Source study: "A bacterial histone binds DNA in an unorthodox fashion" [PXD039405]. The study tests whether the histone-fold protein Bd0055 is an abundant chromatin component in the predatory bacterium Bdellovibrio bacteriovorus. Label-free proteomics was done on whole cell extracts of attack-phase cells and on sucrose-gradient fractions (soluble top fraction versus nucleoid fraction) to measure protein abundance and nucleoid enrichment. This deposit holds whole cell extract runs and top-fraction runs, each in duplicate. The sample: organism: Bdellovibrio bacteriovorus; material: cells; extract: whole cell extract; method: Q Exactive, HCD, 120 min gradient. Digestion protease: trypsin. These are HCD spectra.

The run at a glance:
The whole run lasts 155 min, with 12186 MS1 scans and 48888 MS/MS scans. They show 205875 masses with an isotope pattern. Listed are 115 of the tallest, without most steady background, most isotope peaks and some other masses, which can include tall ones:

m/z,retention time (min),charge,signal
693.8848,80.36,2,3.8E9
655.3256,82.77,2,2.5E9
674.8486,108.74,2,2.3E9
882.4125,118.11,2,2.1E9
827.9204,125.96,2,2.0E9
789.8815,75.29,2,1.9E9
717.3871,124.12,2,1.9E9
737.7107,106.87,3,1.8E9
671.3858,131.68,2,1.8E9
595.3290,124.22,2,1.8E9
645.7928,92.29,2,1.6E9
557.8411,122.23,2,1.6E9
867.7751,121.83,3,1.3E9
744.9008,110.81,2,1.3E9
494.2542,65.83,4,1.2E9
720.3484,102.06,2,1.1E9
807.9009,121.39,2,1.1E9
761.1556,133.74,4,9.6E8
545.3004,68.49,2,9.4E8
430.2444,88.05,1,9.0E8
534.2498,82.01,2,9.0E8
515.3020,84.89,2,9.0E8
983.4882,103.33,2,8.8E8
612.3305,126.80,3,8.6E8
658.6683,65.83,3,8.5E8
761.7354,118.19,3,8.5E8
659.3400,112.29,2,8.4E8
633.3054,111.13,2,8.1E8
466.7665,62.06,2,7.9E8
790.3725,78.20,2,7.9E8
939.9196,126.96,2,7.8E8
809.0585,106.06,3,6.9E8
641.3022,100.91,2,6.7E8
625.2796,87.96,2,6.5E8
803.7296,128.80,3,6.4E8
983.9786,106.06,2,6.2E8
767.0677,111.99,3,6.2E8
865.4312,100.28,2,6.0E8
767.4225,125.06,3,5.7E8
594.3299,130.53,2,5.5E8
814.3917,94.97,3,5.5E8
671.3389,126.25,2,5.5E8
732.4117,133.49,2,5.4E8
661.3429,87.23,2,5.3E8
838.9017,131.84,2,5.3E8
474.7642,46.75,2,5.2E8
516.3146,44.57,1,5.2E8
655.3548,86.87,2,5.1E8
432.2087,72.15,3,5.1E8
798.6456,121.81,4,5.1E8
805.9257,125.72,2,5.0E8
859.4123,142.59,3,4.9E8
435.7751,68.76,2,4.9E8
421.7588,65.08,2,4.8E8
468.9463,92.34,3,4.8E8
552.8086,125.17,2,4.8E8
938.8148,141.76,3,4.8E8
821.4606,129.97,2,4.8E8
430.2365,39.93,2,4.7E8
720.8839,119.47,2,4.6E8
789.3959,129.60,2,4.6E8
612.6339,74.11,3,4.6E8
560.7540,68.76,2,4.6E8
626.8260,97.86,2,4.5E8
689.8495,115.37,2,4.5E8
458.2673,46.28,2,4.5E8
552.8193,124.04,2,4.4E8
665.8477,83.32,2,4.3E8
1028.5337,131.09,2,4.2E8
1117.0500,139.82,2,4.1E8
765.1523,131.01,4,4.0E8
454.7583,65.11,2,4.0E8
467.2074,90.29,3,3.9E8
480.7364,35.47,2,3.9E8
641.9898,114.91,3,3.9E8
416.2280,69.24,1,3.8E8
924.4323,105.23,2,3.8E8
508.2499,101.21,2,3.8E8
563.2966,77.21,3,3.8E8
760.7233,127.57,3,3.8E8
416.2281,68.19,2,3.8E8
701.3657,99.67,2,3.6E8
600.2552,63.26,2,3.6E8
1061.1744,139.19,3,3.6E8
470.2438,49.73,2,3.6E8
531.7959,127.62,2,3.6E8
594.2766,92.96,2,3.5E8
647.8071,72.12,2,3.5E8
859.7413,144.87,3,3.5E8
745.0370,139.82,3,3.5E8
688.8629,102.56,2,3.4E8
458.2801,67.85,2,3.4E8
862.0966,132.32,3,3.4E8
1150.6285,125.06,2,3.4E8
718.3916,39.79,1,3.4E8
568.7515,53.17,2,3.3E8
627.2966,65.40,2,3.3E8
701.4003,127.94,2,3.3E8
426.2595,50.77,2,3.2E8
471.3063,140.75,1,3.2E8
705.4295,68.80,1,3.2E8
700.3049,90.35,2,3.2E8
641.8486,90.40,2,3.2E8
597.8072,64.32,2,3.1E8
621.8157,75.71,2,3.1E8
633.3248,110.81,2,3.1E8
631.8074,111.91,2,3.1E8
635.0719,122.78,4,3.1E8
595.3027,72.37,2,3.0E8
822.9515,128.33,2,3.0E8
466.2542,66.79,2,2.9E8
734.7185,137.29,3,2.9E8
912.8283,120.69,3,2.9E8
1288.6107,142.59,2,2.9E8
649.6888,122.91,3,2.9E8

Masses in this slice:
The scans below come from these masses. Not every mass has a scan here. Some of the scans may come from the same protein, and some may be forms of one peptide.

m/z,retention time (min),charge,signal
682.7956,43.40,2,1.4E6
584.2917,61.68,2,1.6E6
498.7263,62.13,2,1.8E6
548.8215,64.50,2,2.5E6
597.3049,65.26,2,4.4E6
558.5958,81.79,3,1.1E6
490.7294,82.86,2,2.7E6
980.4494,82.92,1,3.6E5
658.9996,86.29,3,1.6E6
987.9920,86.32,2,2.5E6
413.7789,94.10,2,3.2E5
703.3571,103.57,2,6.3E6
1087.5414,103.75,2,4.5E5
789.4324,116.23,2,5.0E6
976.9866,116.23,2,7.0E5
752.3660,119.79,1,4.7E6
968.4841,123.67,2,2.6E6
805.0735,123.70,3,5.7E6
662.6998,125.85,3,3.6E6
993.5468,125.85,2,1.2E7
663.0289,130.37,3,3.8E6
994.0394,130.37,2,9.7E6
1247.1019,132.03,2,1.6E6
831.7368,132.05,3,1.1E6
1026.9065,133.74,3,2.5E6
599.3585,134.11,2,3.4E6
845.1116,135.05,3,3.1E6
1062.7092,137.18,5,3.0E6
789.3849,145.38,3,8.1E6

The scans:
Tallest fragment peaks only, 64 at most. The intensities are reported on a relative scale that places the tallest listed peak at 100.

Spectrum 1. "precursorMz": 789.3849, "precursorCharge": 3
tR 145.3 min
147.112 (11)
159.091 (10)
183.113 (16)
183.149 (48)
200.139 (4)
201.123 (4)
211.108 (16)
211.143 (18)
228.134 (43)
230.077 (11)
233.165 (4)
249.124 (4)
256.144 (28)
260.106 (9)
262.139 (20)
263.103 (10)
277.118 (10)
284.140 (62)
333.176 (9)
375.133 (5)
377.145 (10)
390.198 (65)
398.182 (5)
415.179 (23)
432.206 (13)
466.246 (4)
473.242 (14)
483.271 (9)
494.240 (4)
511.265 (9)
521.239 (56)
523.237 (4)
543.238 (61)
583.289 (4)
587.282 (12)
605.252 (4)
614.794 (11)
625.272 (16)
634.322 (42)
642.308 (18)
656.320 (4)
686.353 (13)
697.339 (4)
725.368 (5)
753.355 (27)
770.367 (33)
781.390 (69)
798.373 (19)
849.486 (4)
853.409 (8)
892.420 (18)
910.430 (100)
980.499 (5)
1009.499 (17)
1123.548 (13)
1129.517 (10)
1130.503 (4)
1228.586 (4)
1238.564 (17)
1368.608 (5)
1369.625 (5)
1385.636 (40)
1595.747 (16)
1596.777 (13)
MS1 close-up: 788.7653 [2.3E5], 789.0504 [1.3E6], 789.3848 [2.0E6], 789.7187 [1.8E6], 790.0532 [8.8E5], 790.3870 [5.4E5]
Marked peaks: nothing assigned
Putative peptide: unknown

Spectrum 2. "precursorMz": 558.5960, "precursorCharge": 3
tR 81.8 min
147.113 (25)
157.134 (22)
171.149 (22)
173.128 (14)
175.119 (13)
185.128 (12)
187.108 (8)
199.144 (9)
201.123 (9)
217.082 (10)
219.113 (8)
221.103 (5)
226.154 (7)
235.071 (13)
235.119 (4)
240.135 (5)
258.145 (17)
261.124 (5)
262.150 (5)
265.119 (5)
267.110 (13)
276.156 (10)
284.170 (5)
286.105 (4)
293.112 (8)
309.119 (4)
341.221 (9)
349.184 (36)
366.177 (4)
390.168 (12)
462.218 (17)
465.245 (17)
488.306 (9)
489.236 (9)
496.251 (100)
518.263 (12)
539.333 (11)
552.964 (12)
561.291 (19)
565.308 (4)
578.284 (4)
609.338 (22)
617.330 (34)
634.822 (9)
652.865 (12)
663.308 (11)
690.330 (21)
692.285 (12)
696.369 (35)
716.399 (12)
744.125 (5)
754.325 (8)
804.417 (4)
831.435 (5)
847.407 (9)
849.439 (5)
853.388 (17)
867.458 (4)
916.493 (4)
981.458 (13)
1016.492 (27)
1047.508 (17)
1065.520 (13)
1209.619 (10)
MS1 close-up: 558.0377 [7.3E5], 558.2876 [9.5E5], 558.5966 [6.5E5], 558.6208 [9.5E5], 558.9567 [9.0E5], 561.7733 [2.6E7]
Marked peaks: 147.113: y1, 157.134: a2, 185.128: b2, 258.145: y2-H2O, 276.156: y2, 462.218: y4, 561.291: y5, 690.330: y6, 853.388: y7, 981.458: y9
Putative peptide: AISEYQGAYEVDAEK picked at isotope +1
Match probability: 50%
Not ruled out: ALSEYQGAYEVDAEK picked at isotope +1 - 50%
From: Soluble ligand binding domain-containing protein (Bd3283, Q6MI86)

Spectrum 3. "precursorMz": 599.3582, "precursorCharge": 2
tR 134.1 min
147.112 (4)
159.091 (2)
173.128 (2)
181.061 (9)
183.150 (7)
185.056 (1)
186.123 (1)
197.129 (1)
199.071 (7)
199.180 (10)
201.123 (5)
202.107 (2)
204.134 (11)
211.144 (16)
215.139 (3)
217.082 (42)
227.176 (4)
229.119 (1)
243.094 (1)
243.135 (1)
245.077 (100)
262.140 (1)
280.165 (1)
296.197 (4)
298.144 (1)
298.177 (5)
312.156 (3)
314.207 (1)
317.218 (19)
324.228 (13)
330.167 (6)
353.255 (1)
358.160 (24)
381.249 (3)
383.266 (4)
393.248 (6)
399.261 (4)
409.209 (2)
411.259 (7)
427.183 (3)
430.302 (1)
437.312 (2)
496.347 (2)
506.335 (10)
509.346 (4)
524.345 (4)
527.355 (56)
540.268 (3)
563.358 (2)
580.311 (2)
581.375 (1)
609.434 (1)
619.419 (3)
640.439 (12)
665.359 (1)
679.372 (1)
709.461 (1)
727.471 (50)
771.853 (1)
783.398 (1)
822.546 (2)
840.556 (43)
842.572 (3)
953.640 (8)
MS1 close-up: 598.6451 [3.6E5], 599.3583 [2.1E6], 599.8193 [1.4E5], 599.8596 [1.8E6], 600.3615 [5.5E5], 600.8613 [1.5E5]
Marked peaks: 147.112: y1, 173.128: internal LS-CO, 183.150: internal LP-CO, 186.123: y2-H2O, 199.180: internal IL-CO, 201.123: internal LS, 204.134: y2, 211.144: internal LP, 215.139: internal EI-CO, 217.082: a2, 227.176: internal IL, 243.135: internal EI, 245.077: b2, 280.165: internal SLP-H2O, 296.197: internal ILS-H2O, 298.177: internal SLP, 314.207: internal ILS, 317.218: y3, 324.228: internal LPL, 330.167: a3, 358.160: b3, 381.249: internal PLLG, 411.259: internal LSLP, 430.302: y4, 437.312: internal LPLL, 527.355: y5, 540.268: b5-H2O, 640.439: y6, 709.461: y7-H2O, 727.471: y7, 822.546: y8-H2O, 840.556: y8, 953.640: y9
Putative peptide: DEILSLPLLGK
Match probability: 99%
From: LexA repressor (lexA, Q6MHM9)

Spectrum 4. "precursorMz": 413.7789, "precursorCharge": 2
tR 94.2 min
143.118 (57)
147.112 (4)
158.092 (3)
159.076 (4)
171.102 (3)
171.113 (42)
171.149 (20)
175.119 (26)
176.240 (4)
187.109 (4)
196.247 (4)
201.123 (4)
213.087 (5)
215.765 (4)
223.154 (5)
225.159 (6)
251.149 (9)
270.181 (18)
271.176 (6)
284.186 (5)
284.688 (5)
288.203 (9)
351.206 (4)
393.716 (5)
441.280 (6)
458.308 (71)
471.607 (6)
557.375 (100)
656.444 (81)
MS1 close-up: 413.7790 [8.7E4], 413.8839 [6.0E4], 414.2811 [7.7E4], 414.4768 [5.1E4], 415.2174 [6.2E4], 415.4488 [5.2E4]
Marked peaks: 143.118: a2, 158.092: y1-NH3, 171.113: b2, 175.119: y1, 270.181: b3, 271.176: y2-NH3, 288.203: y2, 441.280: y4-NH3, 458.308: y4, 557.375: y5, 656.444: y6
Putative peptide: GIVVGLIR
Match probability: 99%
From: LexA repressor (lexA, Q6MHM9)

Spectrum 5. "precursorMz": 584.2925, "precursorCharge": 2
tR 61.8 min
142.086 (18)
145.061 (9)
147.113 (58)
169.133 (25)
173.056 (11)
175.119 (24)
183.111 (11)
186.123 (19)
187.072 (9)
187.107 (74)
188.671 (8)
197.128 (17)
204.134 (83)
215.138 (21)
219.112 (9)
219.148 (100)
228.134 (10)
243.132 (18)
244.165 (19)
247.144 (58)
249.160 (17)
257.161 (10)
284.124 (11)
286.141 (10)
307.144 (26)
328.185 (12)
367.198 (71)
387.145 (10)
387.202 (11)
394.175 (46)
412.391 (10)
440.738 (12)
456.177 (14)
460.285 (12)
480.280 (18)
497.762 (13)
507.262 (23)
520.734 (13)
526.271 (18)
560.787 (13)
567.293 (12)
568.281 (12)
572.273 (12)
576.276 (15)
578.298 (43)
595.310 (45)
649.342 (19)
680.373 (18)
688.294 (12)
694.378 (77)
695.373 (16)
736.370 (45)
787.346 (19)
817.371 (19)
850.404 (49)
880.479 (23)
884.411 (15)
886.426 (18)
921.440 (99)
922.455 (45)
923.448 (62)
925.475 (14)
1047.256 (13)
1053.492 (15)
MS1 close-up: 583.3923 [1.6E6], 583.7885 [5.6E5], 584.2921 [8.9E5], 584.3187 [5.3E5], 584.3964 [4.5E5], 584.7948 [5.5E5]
Marked peaks: 147.113: y1, 219.148: a2, 247.144: b2, 307.144: y2, 394.175: y3, 507.262: y4, 572.273: b6-H2O, 578.298: y5, 649.342: y6, 736.370: y7, 850.404: y8, 921.440: y9
Putative peptide: VFANSAALSC[+57.0215]K
Match probability: 99%
From: Cell wall surface anchor family protein (Bd2740, Q6MJN2)

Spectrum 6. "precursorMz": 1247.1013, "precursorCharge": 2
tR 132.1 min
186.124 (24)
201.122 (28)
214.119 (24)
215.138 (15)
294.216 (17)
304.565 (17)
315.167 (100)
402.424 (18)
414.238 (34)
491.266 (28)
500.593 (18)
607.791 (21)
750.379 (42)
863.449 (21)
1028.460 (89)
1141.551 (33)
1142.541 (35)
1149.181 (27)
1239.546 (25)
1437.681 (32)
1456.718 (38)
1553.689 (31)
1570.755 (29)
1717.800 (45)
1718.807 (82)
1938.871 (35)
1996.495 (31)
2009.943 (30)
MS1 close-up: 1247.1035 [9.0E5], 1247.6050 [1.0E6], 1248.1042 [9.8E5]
Marked peaks: 186.124: internal VN-CO, 201.122: b2, 214.119: internal VN, 315.167: b3, 414.238: b4, 491.266: y4, 750.379: y7, 1028.460: y9, 1141.551: y10, 1239.546: b13, 1437.681: y14-H2O, 1553.689: y15-NH3, 1570.755: y15, 1717.800: y16, 1718.807: y16 M+1
Putative peptide: TVNVAAGYFDGGSLIYDSATSAWK
Match probability: 90%
From: Cell wall surface anchor family protein (Bd2740, Q6MJN2)

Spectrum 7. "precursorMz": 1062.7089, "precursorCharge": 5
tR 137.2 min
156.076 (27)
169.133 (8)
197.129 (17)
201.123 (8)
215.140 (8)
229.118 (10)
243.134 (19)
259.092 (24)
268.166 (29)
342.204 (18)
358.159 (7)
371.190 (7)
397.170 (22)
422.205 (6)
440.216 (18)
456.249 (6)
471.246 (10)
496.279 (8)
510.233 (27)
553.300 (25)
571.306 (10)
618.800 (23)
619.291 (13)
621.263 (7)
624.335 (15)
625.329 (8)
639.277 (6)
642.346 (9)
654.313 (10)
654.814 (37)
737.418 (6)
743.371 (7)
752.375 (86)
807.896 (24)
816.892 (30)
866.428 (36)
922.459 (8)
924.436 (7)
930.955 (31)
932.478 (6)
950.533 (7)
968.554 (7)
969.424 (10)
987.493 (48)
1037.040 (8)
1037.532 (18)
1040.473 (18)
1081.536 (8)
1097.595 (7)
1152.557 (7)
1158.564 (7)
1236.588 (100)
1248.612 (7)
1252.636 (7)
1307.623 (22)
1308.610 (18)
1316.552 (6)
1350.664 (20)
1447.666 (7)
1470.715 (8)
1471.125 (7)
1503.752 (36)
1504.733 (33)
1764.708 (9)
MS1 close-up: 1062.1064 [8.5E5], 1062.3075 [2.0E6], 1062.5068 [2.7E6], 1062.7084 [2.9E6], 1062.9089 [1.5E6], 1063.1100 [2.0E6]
Marked peaks: nothing assigned
Putative peptide: no reliable match

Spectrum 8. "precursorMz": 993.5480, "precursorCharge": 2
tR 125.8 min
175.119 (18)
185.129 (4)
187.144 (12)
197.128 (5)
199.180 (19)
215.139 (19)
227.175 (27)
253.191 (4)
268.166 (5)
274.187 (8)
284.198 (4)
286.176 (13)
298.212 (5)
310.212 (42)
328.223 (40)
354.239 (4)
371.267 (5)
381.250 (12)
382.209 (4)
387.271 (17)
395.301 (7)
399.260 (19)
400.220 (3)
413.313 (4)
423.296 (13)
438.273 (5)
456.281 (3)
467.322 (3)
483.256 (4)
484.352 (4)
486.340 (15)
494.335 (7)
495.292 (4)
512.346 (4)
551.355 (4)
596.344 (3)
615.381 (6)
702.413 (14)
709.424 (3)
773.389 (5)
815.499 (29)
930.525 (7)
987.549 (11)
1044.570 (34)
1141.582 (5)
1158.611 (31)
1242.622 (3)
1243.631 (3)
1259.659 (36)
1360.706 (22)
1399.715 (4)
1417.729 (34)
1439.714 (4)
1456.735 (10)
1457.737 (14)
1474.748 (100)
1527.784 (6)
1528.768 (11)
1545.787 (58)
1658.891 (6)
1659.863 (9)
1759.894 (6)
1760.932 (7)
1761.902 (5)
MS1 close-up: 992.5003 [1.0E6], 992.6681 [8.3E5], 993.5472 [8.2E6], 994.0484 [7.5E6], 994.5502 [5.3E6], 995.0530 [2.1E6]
Marked peaks: 175.119: y1, 185.129: internal LA, 187.144: internal LT-CO, 197.128: internal LT-H2O, 199.180: a2, 215.139: internal LT, 227.175: b2, 268.166: internal TLA-H2O, 274.187: y2, 286.176: internal TLA, 310.212: b3-H2O, 328.223: b3, 387.271: y3, 399.260: internal LTLA, 423.296: b4-H2O, 484.352: a5, 486.340: y4, 494.335: b5-H2O, 512.346: b5, 551.355: b6-H2O, 615.381: y5, 702.413: y6, 709.424: b8-H2O, 773.389: y16++, 815.499: y7, 930.525: y8, 987.549: y9, 1044.570: y10, 1141.582: y11-NH3, 1158.611: y11, 1242.622: y12-NH3, 1243.631: y12-NH3 M+1, 1259.659: y12, 1360.706: y13, 1399.715: y14-H2O, 1417.729: y14, 1456.735: y15-H2O, 1457.737: y15-H2O M+1, 1474.748: y15, 1527.784: y16-H2O, 1528.768: y16-NH3, 1545.787: y16
Putative peptide: LLTLAGGTTNGGDLSEVLVR
Match probability: 98%
From: Soluble ligand binding domain-containing protein (Bd3283, Q6MI86)

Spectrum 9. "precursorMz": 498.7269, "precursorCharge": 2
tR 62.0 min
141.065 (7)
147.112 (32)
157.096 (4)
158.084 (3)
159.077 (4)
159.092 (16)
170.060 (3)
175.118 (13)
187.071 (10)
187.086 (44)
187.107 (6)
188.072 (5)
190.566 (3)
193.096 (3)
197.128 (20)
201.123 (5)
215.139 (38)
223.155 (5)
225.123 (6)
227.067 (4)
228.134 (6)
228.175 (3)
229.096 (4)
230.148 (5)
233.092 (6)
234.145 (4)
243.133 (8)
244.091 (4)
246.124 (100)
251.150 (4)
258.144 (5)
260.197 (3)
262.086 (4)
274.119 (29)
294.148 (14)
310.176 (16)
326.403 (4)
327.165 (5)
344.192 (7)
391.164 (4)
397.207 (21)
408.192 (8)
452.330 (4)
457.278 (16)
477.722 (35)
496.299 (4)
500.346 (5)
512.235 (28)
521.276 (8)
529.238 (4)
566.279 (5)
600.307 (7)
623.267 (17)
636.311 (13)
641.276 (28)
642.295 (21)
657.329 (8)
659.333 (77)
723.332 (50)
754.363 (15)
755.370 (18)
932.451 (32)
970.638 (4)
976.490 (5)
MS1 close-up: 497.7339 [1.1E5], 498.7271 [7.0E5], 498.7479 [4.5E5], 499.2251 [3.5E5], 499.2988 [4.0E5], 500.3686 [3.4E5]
Marked peaks: 147.112: y1, 159.092: W immonium, 230.148: y2-CH4SO, 246.124: a2, 274.119: b2, 294.148: y2, 344.192: y3-CH4SO, 391.164: y3-NH3, 408.192: y3, 457.278: y4-CH4SO, 521.276: y4, 636.311: y5, 659.333: y6-CH4SO, 723.332: y6
Putative peptide: SWSDLNM[+15.9949]K
Match probability: 99%
From: Soluble ligand binding domain-containing protein (Bd3283, Q6MI86)

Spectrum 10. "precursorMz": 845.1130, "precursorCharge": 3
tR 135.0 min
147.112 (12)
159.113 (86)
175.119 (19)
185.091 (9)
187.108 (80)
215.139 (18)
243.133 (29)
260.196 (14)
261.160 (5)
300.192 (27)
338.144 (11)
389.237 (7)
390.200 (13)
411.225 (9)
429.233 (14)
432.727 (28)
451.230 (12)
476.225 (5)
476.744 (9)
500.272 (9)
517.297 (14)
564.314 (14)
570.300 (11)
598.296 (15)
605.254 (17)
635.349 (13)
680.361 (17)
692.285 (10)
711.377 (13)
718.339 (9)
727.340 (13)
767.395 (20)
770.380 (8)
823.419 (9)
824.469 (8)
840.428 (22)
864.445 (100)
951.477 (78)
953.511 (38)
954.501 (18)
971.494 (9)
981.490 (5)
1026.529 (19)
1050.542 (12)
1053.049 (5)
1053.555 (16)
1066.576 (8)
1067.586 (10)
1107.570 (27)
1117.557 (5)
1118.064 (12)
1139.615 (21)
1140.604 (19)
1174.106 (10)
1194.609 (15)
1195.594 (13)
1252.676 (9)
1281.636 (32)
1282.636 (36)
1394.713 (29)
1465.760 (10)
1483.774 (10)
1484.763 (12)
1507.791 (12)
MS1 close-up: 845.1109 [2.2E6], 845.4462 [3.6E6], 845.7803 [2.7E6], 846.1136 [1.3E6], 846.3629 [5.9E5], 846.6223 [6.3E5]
Marked peaks: 147.112: y1, 159.113: a2, 185.091: internal SP, 187.108: b2, 215.139: internal LE-CO, 243.133: internal LE, 260.196: y2, 261.160: internal FI, 300.192: b3, 338.144: internal EAH, 389.237: y3, 390.200: internal LEF, 411.225: b4-H2O, 429.233: b4, 432.727: y7++, 451.230: internal IEAH, 500.272: y4-NH3, 517.297: y4, 570.300: b10++, 605.254: internal PSYQE, 680.361: y5, 718.339: internal PSYQEI, 767.395: y6, 864.445: y7, 951.477: y8, 1026.529: b9, 1050.542: y9, 1053.049: y19++, 1107.570: y10, 1117.557: y20++, 1118.064: y20++ M+1, 1139.615: b10, 1174.106: y21++, 1194.609: y11, 1252.676: b11, 1281.636: y12, 1282.636: y12 M+1, 1394.713: y13, 1465.760: b14-H2O, 1483.774: b14, 1507.791: y14
Putative peptide: SVLEFIEAHILSSGVSPSYQEIK
Match probability: 99%
From: LexA repressor (lexA, Q6MHM9)

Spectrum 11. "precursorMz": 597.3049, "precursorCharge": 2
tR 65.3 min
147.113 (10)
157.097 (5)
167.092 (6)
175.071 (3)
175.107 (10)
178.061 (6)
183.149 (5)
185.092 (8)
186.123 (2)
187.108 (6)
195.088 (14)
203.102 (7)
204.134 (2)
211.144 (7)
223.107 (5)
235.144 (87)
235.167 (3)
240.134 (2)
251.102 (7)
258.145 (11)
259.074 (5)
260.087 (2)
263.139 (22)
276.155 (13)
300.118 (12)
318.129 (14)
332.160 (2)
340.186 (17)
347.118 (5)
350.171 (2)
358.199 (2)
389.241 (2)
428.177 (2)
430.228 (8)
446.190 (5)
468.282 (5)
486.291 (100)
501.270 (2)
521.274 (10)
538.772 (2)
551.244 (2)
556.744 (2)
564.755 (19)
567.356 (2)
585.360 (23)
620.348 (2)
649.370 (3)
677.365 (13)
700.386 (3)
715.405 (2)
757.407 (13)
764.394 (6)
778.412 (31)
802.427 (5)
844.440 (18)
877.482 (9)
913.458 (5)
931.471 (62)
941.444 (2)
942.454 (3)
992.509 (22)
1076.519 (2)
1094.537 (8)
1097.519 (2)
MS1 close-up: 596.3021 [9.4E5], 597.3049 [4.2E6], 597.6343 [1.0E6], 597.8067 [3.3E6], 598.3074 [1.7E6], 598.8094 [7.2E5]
Marked peaks: 147.113: y1, 175.071: internal SS, 183.149: internal PL-CO, 211.144: internal PL, 223.107: internal YS-CO, 235.144: a2, 251.102: internal YS, 258.145: y2-H2O, 260.087: internal SGD, 263.139: b2, 276.155: y2, 332.160: b3-H2O, 340.186: internal PLE, 347.118: internal SSGD, 350.171: b3, 389.241: y3, 468.282: y4-H2O, 486.291: y4, 585.360: y5, 700.386: y6, 757.407: y7, 844.440: y8, 913.458: y9-H2O, 931.471: y9, 1076.519: y10-H2O, 1094.537: y10
Putative peptide: VYSSGDVPLEK
Match probability: 99%
From: Cell wall surface anchor family protein (Bd2740, Q6MJN2)

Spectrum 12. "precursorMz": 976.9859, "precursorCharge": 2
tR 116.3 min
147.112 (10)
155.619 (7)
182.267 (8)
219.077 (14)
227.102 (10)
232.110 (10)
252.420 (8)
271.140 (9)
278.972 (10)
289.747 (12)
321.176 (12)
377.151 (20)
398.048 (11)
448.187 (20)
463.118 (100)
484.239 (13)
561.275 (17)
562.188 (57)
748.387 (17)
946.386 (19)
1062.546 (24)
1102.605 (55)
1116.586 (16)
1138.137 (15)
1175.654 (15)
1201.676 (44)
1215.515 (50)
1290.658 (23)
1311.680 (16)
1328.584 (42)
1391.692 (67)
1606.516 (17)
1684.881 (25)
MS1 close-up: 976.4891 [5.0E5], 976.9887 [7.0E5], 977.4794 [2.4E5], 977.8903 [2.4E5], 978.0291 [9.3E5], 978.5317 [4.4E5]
Marked peaks: 147.112: y1, 321.176: y3, 377.151: b4, 448.187: b5, 561.275: b6, 748.387: y7, 1062.546: y10, 1290.658: y12, 1391.692: y13
Putative peptide: ASAM[+15.9949]AITDISNLNAELSSK picked at isotope +1
Match probability: 90%
From: Cell wall surface anchor family protein (Bd2740, Q6MJN2)

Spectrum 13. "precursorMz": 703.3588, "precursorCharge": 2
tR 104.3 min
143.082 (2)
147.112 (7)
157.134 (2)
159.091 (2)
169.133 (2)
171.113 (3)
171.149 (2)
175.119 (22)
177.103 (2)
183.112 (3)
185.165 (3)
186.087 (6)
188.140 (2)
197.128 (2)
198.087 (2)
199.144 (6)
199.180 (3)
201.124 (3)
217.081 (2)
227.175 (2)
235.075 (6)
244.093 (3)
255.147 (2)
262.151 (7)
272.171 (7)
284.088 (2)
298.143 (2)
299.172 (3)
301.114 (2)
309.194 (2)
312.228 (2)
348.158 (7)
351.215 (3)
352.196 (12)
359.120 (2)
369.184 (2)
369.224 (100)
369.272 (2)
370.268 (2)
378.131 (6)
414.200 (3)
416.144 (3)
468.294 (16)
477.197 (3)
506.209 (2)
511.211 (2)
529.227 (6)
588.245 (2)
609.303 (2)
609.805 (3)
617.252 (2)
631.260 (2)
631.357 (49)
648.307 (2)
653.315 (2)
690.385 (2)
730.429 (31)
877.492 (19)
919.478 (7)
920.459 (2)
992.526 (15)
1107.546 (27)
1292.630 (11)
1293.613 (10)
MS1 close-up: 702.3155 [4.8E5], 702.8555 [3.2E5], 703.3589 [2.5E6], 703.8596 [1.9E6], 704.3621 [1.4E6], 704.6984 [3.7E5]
Marked peaks: 169.133: internal VP-CO, 171.113: b2, 175.119: y1, 186.087: internal GQ, 197.128: internal VP, 244.093: internal QD, 255.147: y2-NH3, 272.171: y2, 299.172: b3, 301.114: internal GQD, 351.215: y3-H2O, 352.196: y3-NH3, 359.120: internal QDD, 369.224: y3, 378.131: internal DDF, 414.200: b4, 416.144: internal GQDD, 468.294: y4, 477.197: internal DDFV, 511.211: b5-H2O, 529.227: b5, 609.303: y10-H2O++, 631.357: y5, 730.429: y6, 877.492: y7, 992.526: y8, 1107.546: y9, 1292.630: y11
Putative peptide: LGQDDFVYVPPR
Match probability: 99%
From: Soluble ligand binding domain-containing protein (Bd3283, Q6MI86)

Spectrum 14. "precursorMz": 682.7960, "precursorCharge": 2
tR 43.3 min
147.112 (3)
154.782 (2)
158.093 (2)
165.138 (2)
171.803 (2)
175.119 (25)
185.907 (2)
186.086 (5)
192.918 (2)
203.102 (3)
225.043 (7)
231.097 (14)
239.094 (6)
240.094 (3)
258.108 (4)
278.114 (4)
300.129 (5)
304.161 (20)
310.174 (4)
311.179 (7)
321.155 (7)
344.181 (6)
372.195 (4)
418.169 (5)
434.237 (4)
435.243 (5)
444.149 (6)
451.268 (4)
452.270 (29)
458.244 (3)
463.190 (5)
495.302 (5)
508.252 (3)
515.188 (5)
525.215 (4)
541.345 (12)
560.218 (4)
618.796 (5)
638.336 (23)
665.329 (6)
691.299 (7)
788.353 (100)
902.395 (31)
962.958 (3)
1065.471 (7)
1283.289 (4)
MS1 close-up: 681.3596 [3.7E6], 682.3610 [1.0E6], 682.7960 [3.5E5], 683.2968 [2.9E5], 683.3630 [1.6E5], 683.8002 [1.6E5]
Marked peaks: 158.093: a3, 175.119: y1, 186.086: b3, 278.114: internal NY, 300.129: b4, 304.161: y2, 463.190: b5, 691.299: y6, 788.353: y7, 902.395: y8, 1065.471: y9
Putative peptide: GGANYNPASNDER
Match probability: 99%
From: Cell wall surface anchor family protein (Bd2740, Q6MJN2)

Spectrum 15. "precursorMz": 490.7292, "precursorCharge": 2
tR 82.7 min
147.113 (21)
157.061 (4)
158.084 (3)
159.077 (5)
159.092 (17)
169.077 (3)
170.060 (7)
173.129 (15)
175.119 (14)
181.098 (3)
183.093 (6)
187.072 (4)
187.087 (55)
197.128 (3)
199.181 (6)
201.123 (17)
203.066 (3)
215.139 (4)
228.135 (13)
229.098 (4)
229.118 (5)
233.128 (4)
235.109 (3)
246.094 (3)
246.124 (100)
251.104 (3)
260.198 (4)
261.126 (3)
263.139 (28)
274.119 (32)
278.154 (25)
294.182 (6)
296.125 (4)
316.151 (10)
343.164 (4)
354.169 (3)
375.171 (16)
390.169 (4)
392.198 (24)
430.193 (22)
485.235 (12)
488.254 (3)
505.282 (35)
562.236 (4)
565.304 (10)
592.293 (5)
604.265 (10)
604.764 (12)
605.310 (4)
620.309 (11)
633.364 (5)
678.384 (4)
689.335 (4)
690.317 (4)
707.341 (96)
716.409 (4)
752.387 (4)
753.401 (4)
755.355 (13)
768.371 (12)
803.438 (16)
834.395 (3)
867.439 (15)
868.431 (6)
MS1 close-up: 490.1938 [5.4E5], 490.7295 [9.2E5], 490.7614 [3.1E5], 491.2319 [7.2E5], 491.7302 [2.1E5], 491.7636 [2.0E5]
Relative to scan 9, this peptide measures about 16.00 Da lighter. Shared peaks include scan 9's b2 and y1. Shifted by that mass: scan 9's y2 to 278.154, y3 to 392.198, y4 to 505.282, y5 to 620.309, y6 to 707.341.
Marked peaks: 147.113: y1, 159.092: W immonium, 201.123: internal DL-CO, 203.066: internal SD, 228.135: internal LN, 229.118: internal DL, 246.094: internal NM, 246.124: a2, 261.126: y2-NH3, 274.119: b2, 278.154: y2, 316.151: internal SDL, 343.164: internal DLN, 375.171: y3-NH3, 392.198: y3, 430.193: internal SDLN, 488.254: y4-NH3, 505.282: y4, 620.309: y5, 689.335: y6-H2O, 690.317: y6-NH3, 707.341: y6
Putative peptide: SWSDLNMK
Match probability: 99%
From: Soluble ligand binding domain-containing protein (Bd3283, Q6MI86)

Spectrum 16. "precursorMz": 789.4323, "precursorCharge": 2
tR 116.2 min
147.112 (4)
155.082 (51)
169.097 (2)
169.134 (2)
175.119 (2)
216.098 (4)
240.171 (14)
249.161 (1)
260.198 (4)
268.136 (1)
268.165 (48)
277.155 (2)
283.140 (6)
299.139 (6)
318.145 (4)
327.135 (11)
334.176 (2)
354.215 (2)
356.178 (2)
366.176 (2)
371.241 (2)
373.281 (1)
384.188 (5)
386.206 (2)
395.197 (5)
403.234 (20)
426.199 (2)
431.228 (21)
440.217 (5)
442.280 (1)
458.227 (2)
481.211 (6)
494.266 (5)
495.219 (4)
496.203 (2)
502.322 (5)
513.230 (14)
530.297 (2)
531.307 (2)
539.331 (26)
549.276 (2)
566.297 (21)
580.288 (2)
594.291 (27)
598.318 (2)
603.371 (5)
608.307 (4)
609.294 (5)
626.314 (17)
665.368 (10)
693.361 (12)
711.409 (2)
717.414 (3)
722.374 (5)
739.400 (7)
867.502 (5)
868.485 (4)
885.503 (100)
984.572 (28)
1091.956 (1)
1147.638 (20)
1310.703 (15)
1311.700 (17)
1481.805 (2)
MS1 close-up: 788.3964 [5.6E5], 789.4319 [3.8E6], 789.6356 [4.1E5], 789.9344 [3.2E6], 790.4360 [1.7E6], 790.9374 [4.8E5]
Marked peaks: 147.112: y1, 155.082: b2, 169.097: internal PA, 216.098: internal NT, 240.171: a3, 249.161: internal IY-CO, 260.198: y2, 268.165: b3, 277.155: internal IY, 283.140: internal PAN, 299.139: internal YY-CO, 327.135: internal YY, 334.176: internal GIY, 373.281: y3, 384.188: internal PANT, 403.234: a4, 426.199: internal YYV, 431.228: b4, 440.217: internal IYY, 458.227: internal NTEL, 502.322: y4, 513.230: internal PANTE, 566.297: a5, 594.291: b5, 603.371: y5, 626.314: internal PANTEL, 665.368: a6, 693.361: b6, 717.414: y6, 867.502: y8-H2O, 868.485: y8-NH3, 885.503: y8, 984.572: y9, 1147.638: y10, 1310.703: y11, 1311.700: y11 M+1
Putative peptide: PGIYYVPANTELLK
Match probability: 99%
From: Soluble ligand binding domain-containing protein (Bd3283, Q6MI86)

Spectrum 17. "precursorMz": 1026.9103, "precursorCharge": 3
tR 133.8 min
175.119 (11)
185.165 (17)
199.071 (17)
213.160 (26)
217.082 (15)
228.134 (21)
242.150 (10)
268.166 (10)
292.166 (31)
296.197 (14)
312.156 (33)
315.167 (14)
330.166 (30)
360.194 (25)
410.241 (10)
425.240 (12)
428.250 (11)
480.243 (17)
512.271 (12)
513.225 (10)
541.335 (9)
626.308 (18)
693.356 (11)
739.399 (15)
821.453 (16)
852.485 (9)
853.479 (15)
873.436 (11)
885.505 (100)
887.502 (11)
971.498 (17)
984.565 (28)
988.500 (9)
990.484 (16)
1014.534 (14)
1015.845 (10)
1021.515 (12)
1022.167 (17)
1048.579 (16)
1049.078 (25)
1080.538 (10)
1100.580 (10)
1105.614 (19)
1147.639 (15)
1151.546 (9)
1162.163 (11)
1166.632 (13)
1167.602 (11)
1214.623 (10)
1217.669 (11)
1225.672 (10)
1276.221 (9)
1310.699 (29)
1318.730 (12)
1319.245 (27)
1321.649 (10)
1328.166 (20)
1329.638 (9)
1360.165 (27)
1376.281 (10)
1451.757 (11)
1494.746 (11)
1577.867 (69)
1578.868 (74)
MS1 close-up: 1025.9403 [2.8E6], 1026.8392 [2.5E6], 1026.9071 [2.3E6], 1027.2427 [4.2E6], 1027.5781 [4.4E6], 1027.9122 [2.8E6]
Compared with scan 16, this peptide measures about 1500.86 Da heavier. Recurring here: that scan's y8, y9, y10 and y11.
Marked peaks: 199.071: b2-H2O, 217.082: b2, 228.134: internal GAV, 242.150: internal LGA, 268.166: internal PGI, 312.156: b3-H2O, 315.167: internal SVQ, 330.166: b3, 360.194: internal YVP, 425.240: b4-H2O, 428.250: internal ISVQ, 512.271: b5-H2O, 693.356: internal PGIYYV, 739.399: b7-H2O, 852.485: b8-H2O, 853.479: y15++, 885.505: y8, 984.565: y9, 1048.579: y19++, 1049.078: y19++ M+1, 1147.639: y10, 1225.672: y22++, 1310.699: y11, 1318.730: y24++, 1577.867: y14, 1578.868: y14 M+1
Putative peptide: ESLISVQLLGAVYKPGIYYVPANTELLK
Match probability: 90%
From: Soluble ligand binding domain-containing protein (Bd3283, Q6MI86)

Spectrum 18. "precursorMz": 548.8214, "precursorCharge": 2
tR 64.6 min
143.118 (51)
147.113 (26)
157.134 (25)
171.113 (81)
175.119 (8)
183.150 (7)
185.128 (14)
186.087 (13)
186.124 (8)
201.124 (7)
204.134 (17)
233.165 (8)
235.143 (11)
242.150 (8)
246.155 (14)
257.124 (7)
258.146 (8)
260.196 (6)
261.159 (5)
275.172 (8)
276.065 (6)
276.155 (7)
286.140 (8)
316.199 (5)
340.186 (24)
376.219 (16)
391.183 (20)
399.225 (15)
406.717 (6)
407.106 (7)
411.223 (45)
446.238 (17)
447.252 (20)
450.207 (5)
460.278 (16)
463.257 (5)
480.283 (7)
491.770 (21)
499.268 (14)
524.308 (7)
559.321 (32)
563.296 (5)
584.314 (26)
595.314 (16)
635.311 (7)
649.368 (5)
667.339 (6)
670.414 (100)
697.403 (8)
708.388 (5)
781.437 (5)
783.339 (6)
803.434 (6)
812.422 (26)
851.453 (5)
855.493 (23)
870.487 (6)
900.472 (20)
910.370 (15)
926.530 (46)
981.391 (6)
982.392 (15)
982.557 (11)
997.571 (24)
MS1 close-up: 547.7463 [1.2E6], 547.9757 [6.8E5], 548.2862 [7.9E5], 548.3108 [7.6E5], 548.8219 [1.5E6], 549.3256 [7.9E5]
Marked peaks: 143.118: a2, 147.113: y1, 171.113: b2, 242.150: b3, 257.124: internal AGQ, 260.196: y2, 340.186: internal PIE, 411.223: internal PIEA, 460.278: y4, 524.308: internal PIEAI, 670.414: y6, 855.493: y8, 926.530: y9, 997.571: y10
Putative peptide: VAAGQPIEAIK
Match probability: 99%
From: LexA repressor (lexA, Q6MHM9)

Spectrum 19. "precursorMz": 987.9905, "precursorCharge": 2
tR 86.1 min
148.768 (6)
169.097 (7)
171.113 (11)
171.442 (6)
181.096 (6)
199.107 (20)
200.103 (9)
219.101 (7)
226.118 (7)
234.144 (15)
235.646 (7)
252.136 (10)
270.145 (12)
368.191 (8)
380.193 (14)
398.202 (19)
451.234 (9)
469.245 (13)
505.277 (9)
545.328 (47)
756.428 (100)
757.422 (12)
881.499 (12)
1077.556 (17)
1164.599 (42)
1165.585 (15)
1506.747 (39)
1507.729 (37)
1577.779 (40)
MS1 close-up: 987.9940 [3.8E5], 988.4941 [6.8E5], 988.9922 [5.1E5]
Marked peaks: 169.097: internal PA, 171.113: a2, 181.096: b2-H2O, 199.107: b2, 200.103: internal AGA, 226.118: internal PAG, 234.144: y2, 252.136: b3-H2O, 270.145: b3, 368.191: internal PAGAA, 380.193: b5-H2O, 398.202: b5, 451.234: b6-H2O, 469.245: b6, 545.328: y5, 756.428: y7, 1077.556: y10, 1164.599: y11, 1506.747: y15, 1577.779: y16
Putative peptide: TPAGAAGGDLSGTYPNPTISK
Match probability: 90%
From: Cell wall surface anchor family protein (Bd2740, Q6MJN2)

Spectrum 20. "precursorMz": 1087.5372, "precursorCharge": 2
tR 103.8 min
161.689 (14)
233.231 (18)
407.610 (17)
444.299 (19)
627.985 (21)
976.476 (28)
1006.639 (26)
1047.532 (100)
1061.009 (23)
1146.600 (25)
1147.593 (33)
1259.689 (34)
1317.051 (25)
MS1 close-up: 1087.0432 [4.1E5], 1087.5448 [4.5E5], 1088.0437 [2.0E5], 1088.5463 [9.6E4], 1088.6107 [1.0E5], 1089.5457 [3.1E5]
Marked peaks: 976.476: y9, 1047.532: y10, 1146.600: y11, 1147.593: y11 M+1, 1259.689: y12
Putative peptide: QNSANN[+0.9840]GDIIVATVDNEATVK
Match probability: 30%
Not ruled out: QNSANNGDIIVATVDNEATVK picked at isotope +1 - 15%; QN[+0.9840]SANNGDIIVATVDNEATVK - 5%; QNSAN[+0.9840]NGDIIVATVDNEATVK - 5%
From: LexA repressor (lexA, Q6MHM9), if the peptide is right

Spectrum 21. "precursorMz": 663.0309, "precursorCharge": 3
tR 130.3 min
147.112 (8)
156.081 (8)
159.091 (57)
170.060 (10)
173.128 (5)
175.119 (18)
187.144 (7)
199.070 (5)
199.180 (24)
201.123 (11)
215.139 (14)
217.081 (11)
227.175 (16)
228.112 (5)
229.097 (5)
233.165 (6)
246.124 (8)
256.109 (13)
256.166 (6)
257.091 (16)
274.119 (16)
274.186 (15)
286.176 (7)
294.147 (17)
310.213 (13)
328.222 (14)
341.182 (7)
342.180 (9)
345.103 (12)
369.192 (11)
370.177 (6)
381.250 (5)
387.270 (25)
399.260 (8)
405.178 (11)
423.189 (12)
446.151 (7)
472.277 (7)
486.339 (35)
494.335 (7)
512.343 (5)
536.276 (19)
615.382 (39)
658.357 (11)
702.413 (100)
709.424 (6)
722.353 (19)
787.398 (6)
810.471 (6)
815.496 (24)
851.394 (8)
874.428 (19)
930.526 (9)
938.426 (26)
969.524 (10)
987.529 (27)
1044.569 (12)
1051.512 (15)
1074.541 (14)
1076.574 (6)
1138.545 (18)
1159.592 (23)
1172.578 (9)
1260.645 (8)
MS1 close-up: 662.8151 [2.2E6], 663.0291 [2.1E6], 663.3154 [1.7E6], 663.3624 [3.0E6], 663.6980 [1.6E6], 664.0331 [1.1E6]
Against scan 8, this peptide measures about 0.99 Da heavier. Shared peaks include scan 8's y2, y3, y4, y5, y6, y7, y8 and y10. Shifted by that mass: scan 8's y11 to 1159.592, y12 to 1260.645.
Marked peaks: 173.128: internal LS-CO, 175.119: y1, 187.144: internal LT-CO, 199.070: internal TN[+0.9840]-H2O, 199.180: a2, 201.123: internal LS, 215.139: internal LT, 217.081: internal TN[+0.9840], 227.175: b2, 274.186: y2, 286.176: internal TLA, 310.213: b3-H2O, 328.222: b3, 345.103: internal N[+0.9840]GGD, 387.270: y3, 399.260: internal LTLA, 486.339: y4, 494.335: b5-H2O, 512.343: b5, 615.382: y5, 702.413: y6, 709.424: b8-H2O, 810.471: b9-H2O, 815.496: y7, 930.526: y8, 1044.569: y10, 1159.592: y11, 1172.578: b13, 1260.645: y12
Putative peptide: LLTLAGGTTN[+0.9840]GGDLSEVLVR
Match probability: 95%
From: Soluble ligand binding domain-containing protein (Bd3283, Q6MI86)

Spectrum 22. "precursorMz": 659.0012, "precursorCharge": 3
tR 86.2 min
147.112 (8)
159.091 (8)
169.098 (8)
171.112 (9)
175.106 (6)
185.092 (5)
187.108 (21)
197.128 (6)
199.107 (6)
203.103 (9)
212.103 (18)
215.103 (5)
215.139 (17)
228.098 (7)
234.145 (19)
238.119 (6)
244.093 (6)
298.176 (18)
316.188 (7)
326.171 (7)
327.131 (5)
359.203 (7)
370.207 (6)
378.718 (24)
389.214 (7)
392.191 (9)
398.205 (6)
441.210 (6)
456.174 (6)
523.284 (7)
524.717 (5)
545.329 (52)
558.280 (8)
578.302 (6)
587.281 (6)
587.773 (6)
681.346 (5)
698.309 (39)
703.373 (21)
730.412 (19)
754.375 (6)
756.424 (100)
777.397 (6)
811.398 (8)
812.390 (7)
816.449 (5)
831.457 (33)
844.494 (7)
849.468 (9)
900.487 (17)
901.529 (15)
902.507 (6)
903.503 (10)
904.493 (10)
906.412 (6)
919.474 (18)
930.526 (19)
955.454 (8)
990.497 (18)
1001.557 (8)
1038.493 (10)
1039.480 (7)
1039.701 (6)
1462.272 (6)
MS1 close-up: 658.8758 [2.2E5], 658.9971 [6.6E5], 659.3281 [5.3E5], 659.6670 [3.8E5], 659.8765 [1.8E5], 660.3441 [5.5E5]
Same neutral mass as scan 19, in a different charge state and at about the same time. The peaks in common include that scan's b2, b5, y2, y5 and y7.
Marked peaks: 147.112: y1, 171.112: a2, 199.107: b2, 234.145: y2, 370.207: y7-NH3++, 378.718: y7++, 398.205: b5, 523.284: internal PNPTI, 545.329: y5, 698.309: b9, 756.424: y7, 811.398: b10, 919.474: y8, 955.454: b12, 1038.493: b13-H2O
Putative peptide: TPAGAAGGDLSGTYPNPTISK
Match probability: 90%
From: Cell wall surface anchor family protein (Bd2740, Q6MJN2)

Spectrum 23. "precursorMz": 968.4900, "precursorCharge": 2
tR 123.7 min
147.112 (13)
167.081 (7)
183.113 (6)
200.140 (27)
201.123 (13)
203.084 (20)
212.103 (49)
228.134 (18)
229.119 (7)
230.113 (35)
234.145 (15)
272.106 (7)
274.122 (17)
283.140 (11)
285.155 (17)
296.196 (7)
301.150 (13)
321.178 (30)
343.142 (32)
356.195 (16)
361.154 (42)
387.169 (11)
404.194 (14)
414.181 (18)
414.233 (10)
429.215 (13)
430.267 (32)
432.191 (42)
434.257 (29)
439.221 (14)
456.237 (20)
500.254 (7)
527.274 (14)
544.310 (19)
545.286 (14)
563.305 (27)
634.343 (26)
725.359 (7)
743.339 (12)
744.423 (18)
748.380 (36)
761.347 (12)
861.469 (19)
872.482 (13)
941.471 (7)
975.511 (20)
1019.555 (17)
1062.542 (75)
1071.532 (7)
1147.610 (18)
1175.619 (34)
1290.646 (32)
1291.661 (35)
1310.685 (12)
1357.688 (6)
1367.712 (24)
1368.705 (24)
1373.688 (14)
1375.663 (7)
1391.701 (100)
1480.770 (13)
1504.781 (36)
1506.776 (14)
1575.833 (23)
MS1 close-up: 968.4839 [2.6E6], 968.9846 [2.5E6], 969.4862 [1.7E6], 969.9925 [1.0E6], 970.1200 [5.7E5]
Marked peaks: 147.112: y1, 183.113: internal IS-H2O, 201.123: internal IS, 203.084: internal AM, 212.103: b3-H2O, 229.119: internal DI, 230.113: b3, 234.145: y2, 274.122: internal AMA, 321.178: y3, 343.142: b4-H2O, 361.154: b4, 404.194: a5, 414.181: b5-H2O, 432.191: b5, 434.257: y4, 527.274: b6-H2O, 545.286: y5-H2O, 563.305: y5, 634.343: y6, 743.339: b8-H2O, 748.380: y7, 761.347: b8, 861.469: y8, 975.511: y9, 1062.542: y10, 1175.619: y11, 1290.646: y12, 1373.688: b14, 1391.701: y13, 1504.781: y14, 1575.833: y15
Putative peptide: ASAMAITDISNLNAELSSK
Match probability: 99%
From: Cell wall surface anchor family protein (Bd2740, Q6MJN2)
Apparently also in the isolation window: QVLDLGYQFQSINPSVK (2+, m/z 968.52): 228.134: b2, 430.267: y4, 544.310: y5, 744.423: y7, 872.482: y8, 1019.555: y9, 1147.610: y10, 1480.770: y13

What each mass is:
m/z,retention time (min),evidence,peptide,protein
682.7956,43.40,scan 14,GGANYNPASNDER,Cell wall surface anchor family protein (Q6MJN2)
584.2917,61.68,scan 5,VFANSAALSC[+57.0215]K,Cell wall surface anchor family protein (Q6MJN2)
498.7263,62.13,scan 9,SWSDLNM[+15.9949]K,Soluble ligand binding domain-containing protein (Q6MI86)
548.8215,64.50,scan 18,VAAGQPIEAIK,lexA
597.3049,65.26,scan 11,VYSSGDVPLEK,Cell wall surface anchor family protein (Q6MJN2)
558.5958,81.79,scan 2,AISEYQGAYEVDAEK picked at isotope +1 (I or L uncertain),Soluble ligand binding domain-containing protein (Q6MI86)
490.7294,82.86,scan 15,SWSDLNMK,Soluble ligand binding domain-containing protein (Q6MI86)
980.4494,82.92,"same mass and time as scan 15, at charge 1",SWSDLNMK,Soluble ligand binding domain-containing protein (Q6MI86)
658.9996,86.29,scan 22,TPAGAAGGDLSGTYPNPTISK,Cell wall surface anchor family protein (Q6MJN2)
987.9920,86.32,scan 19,TPAGAAGGDLSGTYPNPTISK,Cell wall surface anchor family protein (Q6MJN2)
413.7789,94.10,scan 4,GIVVGLIR,lexA
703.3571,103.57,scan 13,LGQDDFVYVPPR,Soluble ligand binding domain-containing protein (Q6MI86)
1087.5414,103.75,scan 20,QNSANN[+0.9840]GDIIVATVDNEATVK (only a guess),"lexA, if the peptide is right"
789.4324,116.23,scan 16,PGIYYVPANTELLK,Soluble ligand binding domain-containing protein (Q6MI86)
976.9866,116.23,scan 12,ASAM[+15.9949]AITDISNLNAELSSK picked at isotope +1,Cell wall surface anchor family protein (Q6MJN2)
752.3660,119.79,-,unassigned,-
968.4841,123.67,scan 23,ASAMAITDISNLNAELSSK,Cell wall surface anchor family protein (Q6MJN2)
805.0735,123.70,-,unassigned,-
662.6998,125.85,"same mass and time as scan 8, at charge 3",LLTLAGGTTNGGDLSEVLVR,Soluble ligand binding domain-containing protein (Q6MI86)
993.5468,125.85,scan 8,LLTLAGGTTNGGDLSEVLVR,Soluble ligand binding domain-containing protein (Q6MI86)
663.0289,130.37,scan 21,LLTLAGGTTN[+0.9840]GGDLSEVLVR,Soluble ligand binding domain-containing protein (Q6MI86)
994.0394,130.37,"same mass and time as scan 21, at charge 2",LLTLAGGTTN[+0.9840]GGDLSEVLVR,Soluble ligand binding domain-containing protein (Q6MI86)
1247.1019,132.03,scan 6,TVNVAAGYFDGGSLIYDSATSAWK,Cell wall surface anchor family protein (Q6MJN2)
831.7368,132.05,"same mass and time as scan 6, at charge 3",TVNVAAGYFDGGSLIYDSATSAWK,Cell wall surface anchor family protein (Q6MJN2)
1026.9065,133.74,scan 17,ESLISVQLLGAVYKPGIYYVPANTELLK,Soluble ligand binding domain-containing protein (Q6MI86)
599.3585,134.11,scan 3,DEILSLPLLGK,lexA
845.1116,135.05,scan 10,SVLEFIEAHILSSGVSPSYQEIK,lexA
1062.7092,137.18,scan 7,unassigned,-
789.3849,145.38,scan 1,unassigned,-

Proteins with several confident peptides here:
- Scans 2, 8, 9, 13, 15, 16, 17 and 21: 6 peptides of Soluble ligand binding domain-containing protein (Bd3283, Q6MI86). These scans cover residues 51-98, 104-126 and 138-149 of its 184 residues.
- Scans 3, 4, 10 and 18: 4 peptides of LexA repressor (lexA, Q6MHM9). These scans cover residues 16-38, 106-127 and 231-238 of its 240 residues. Scan 20 may belong here too.
- Scans 5, 6, 11, 12, 14, 19, 22 and 23: 6 peptides of Cell wall surface anchor family protein (Bd2740, Q6MJN2). These scans cover residues 87-121, 260-278, 467-487 and 492-515 of its 627 residues.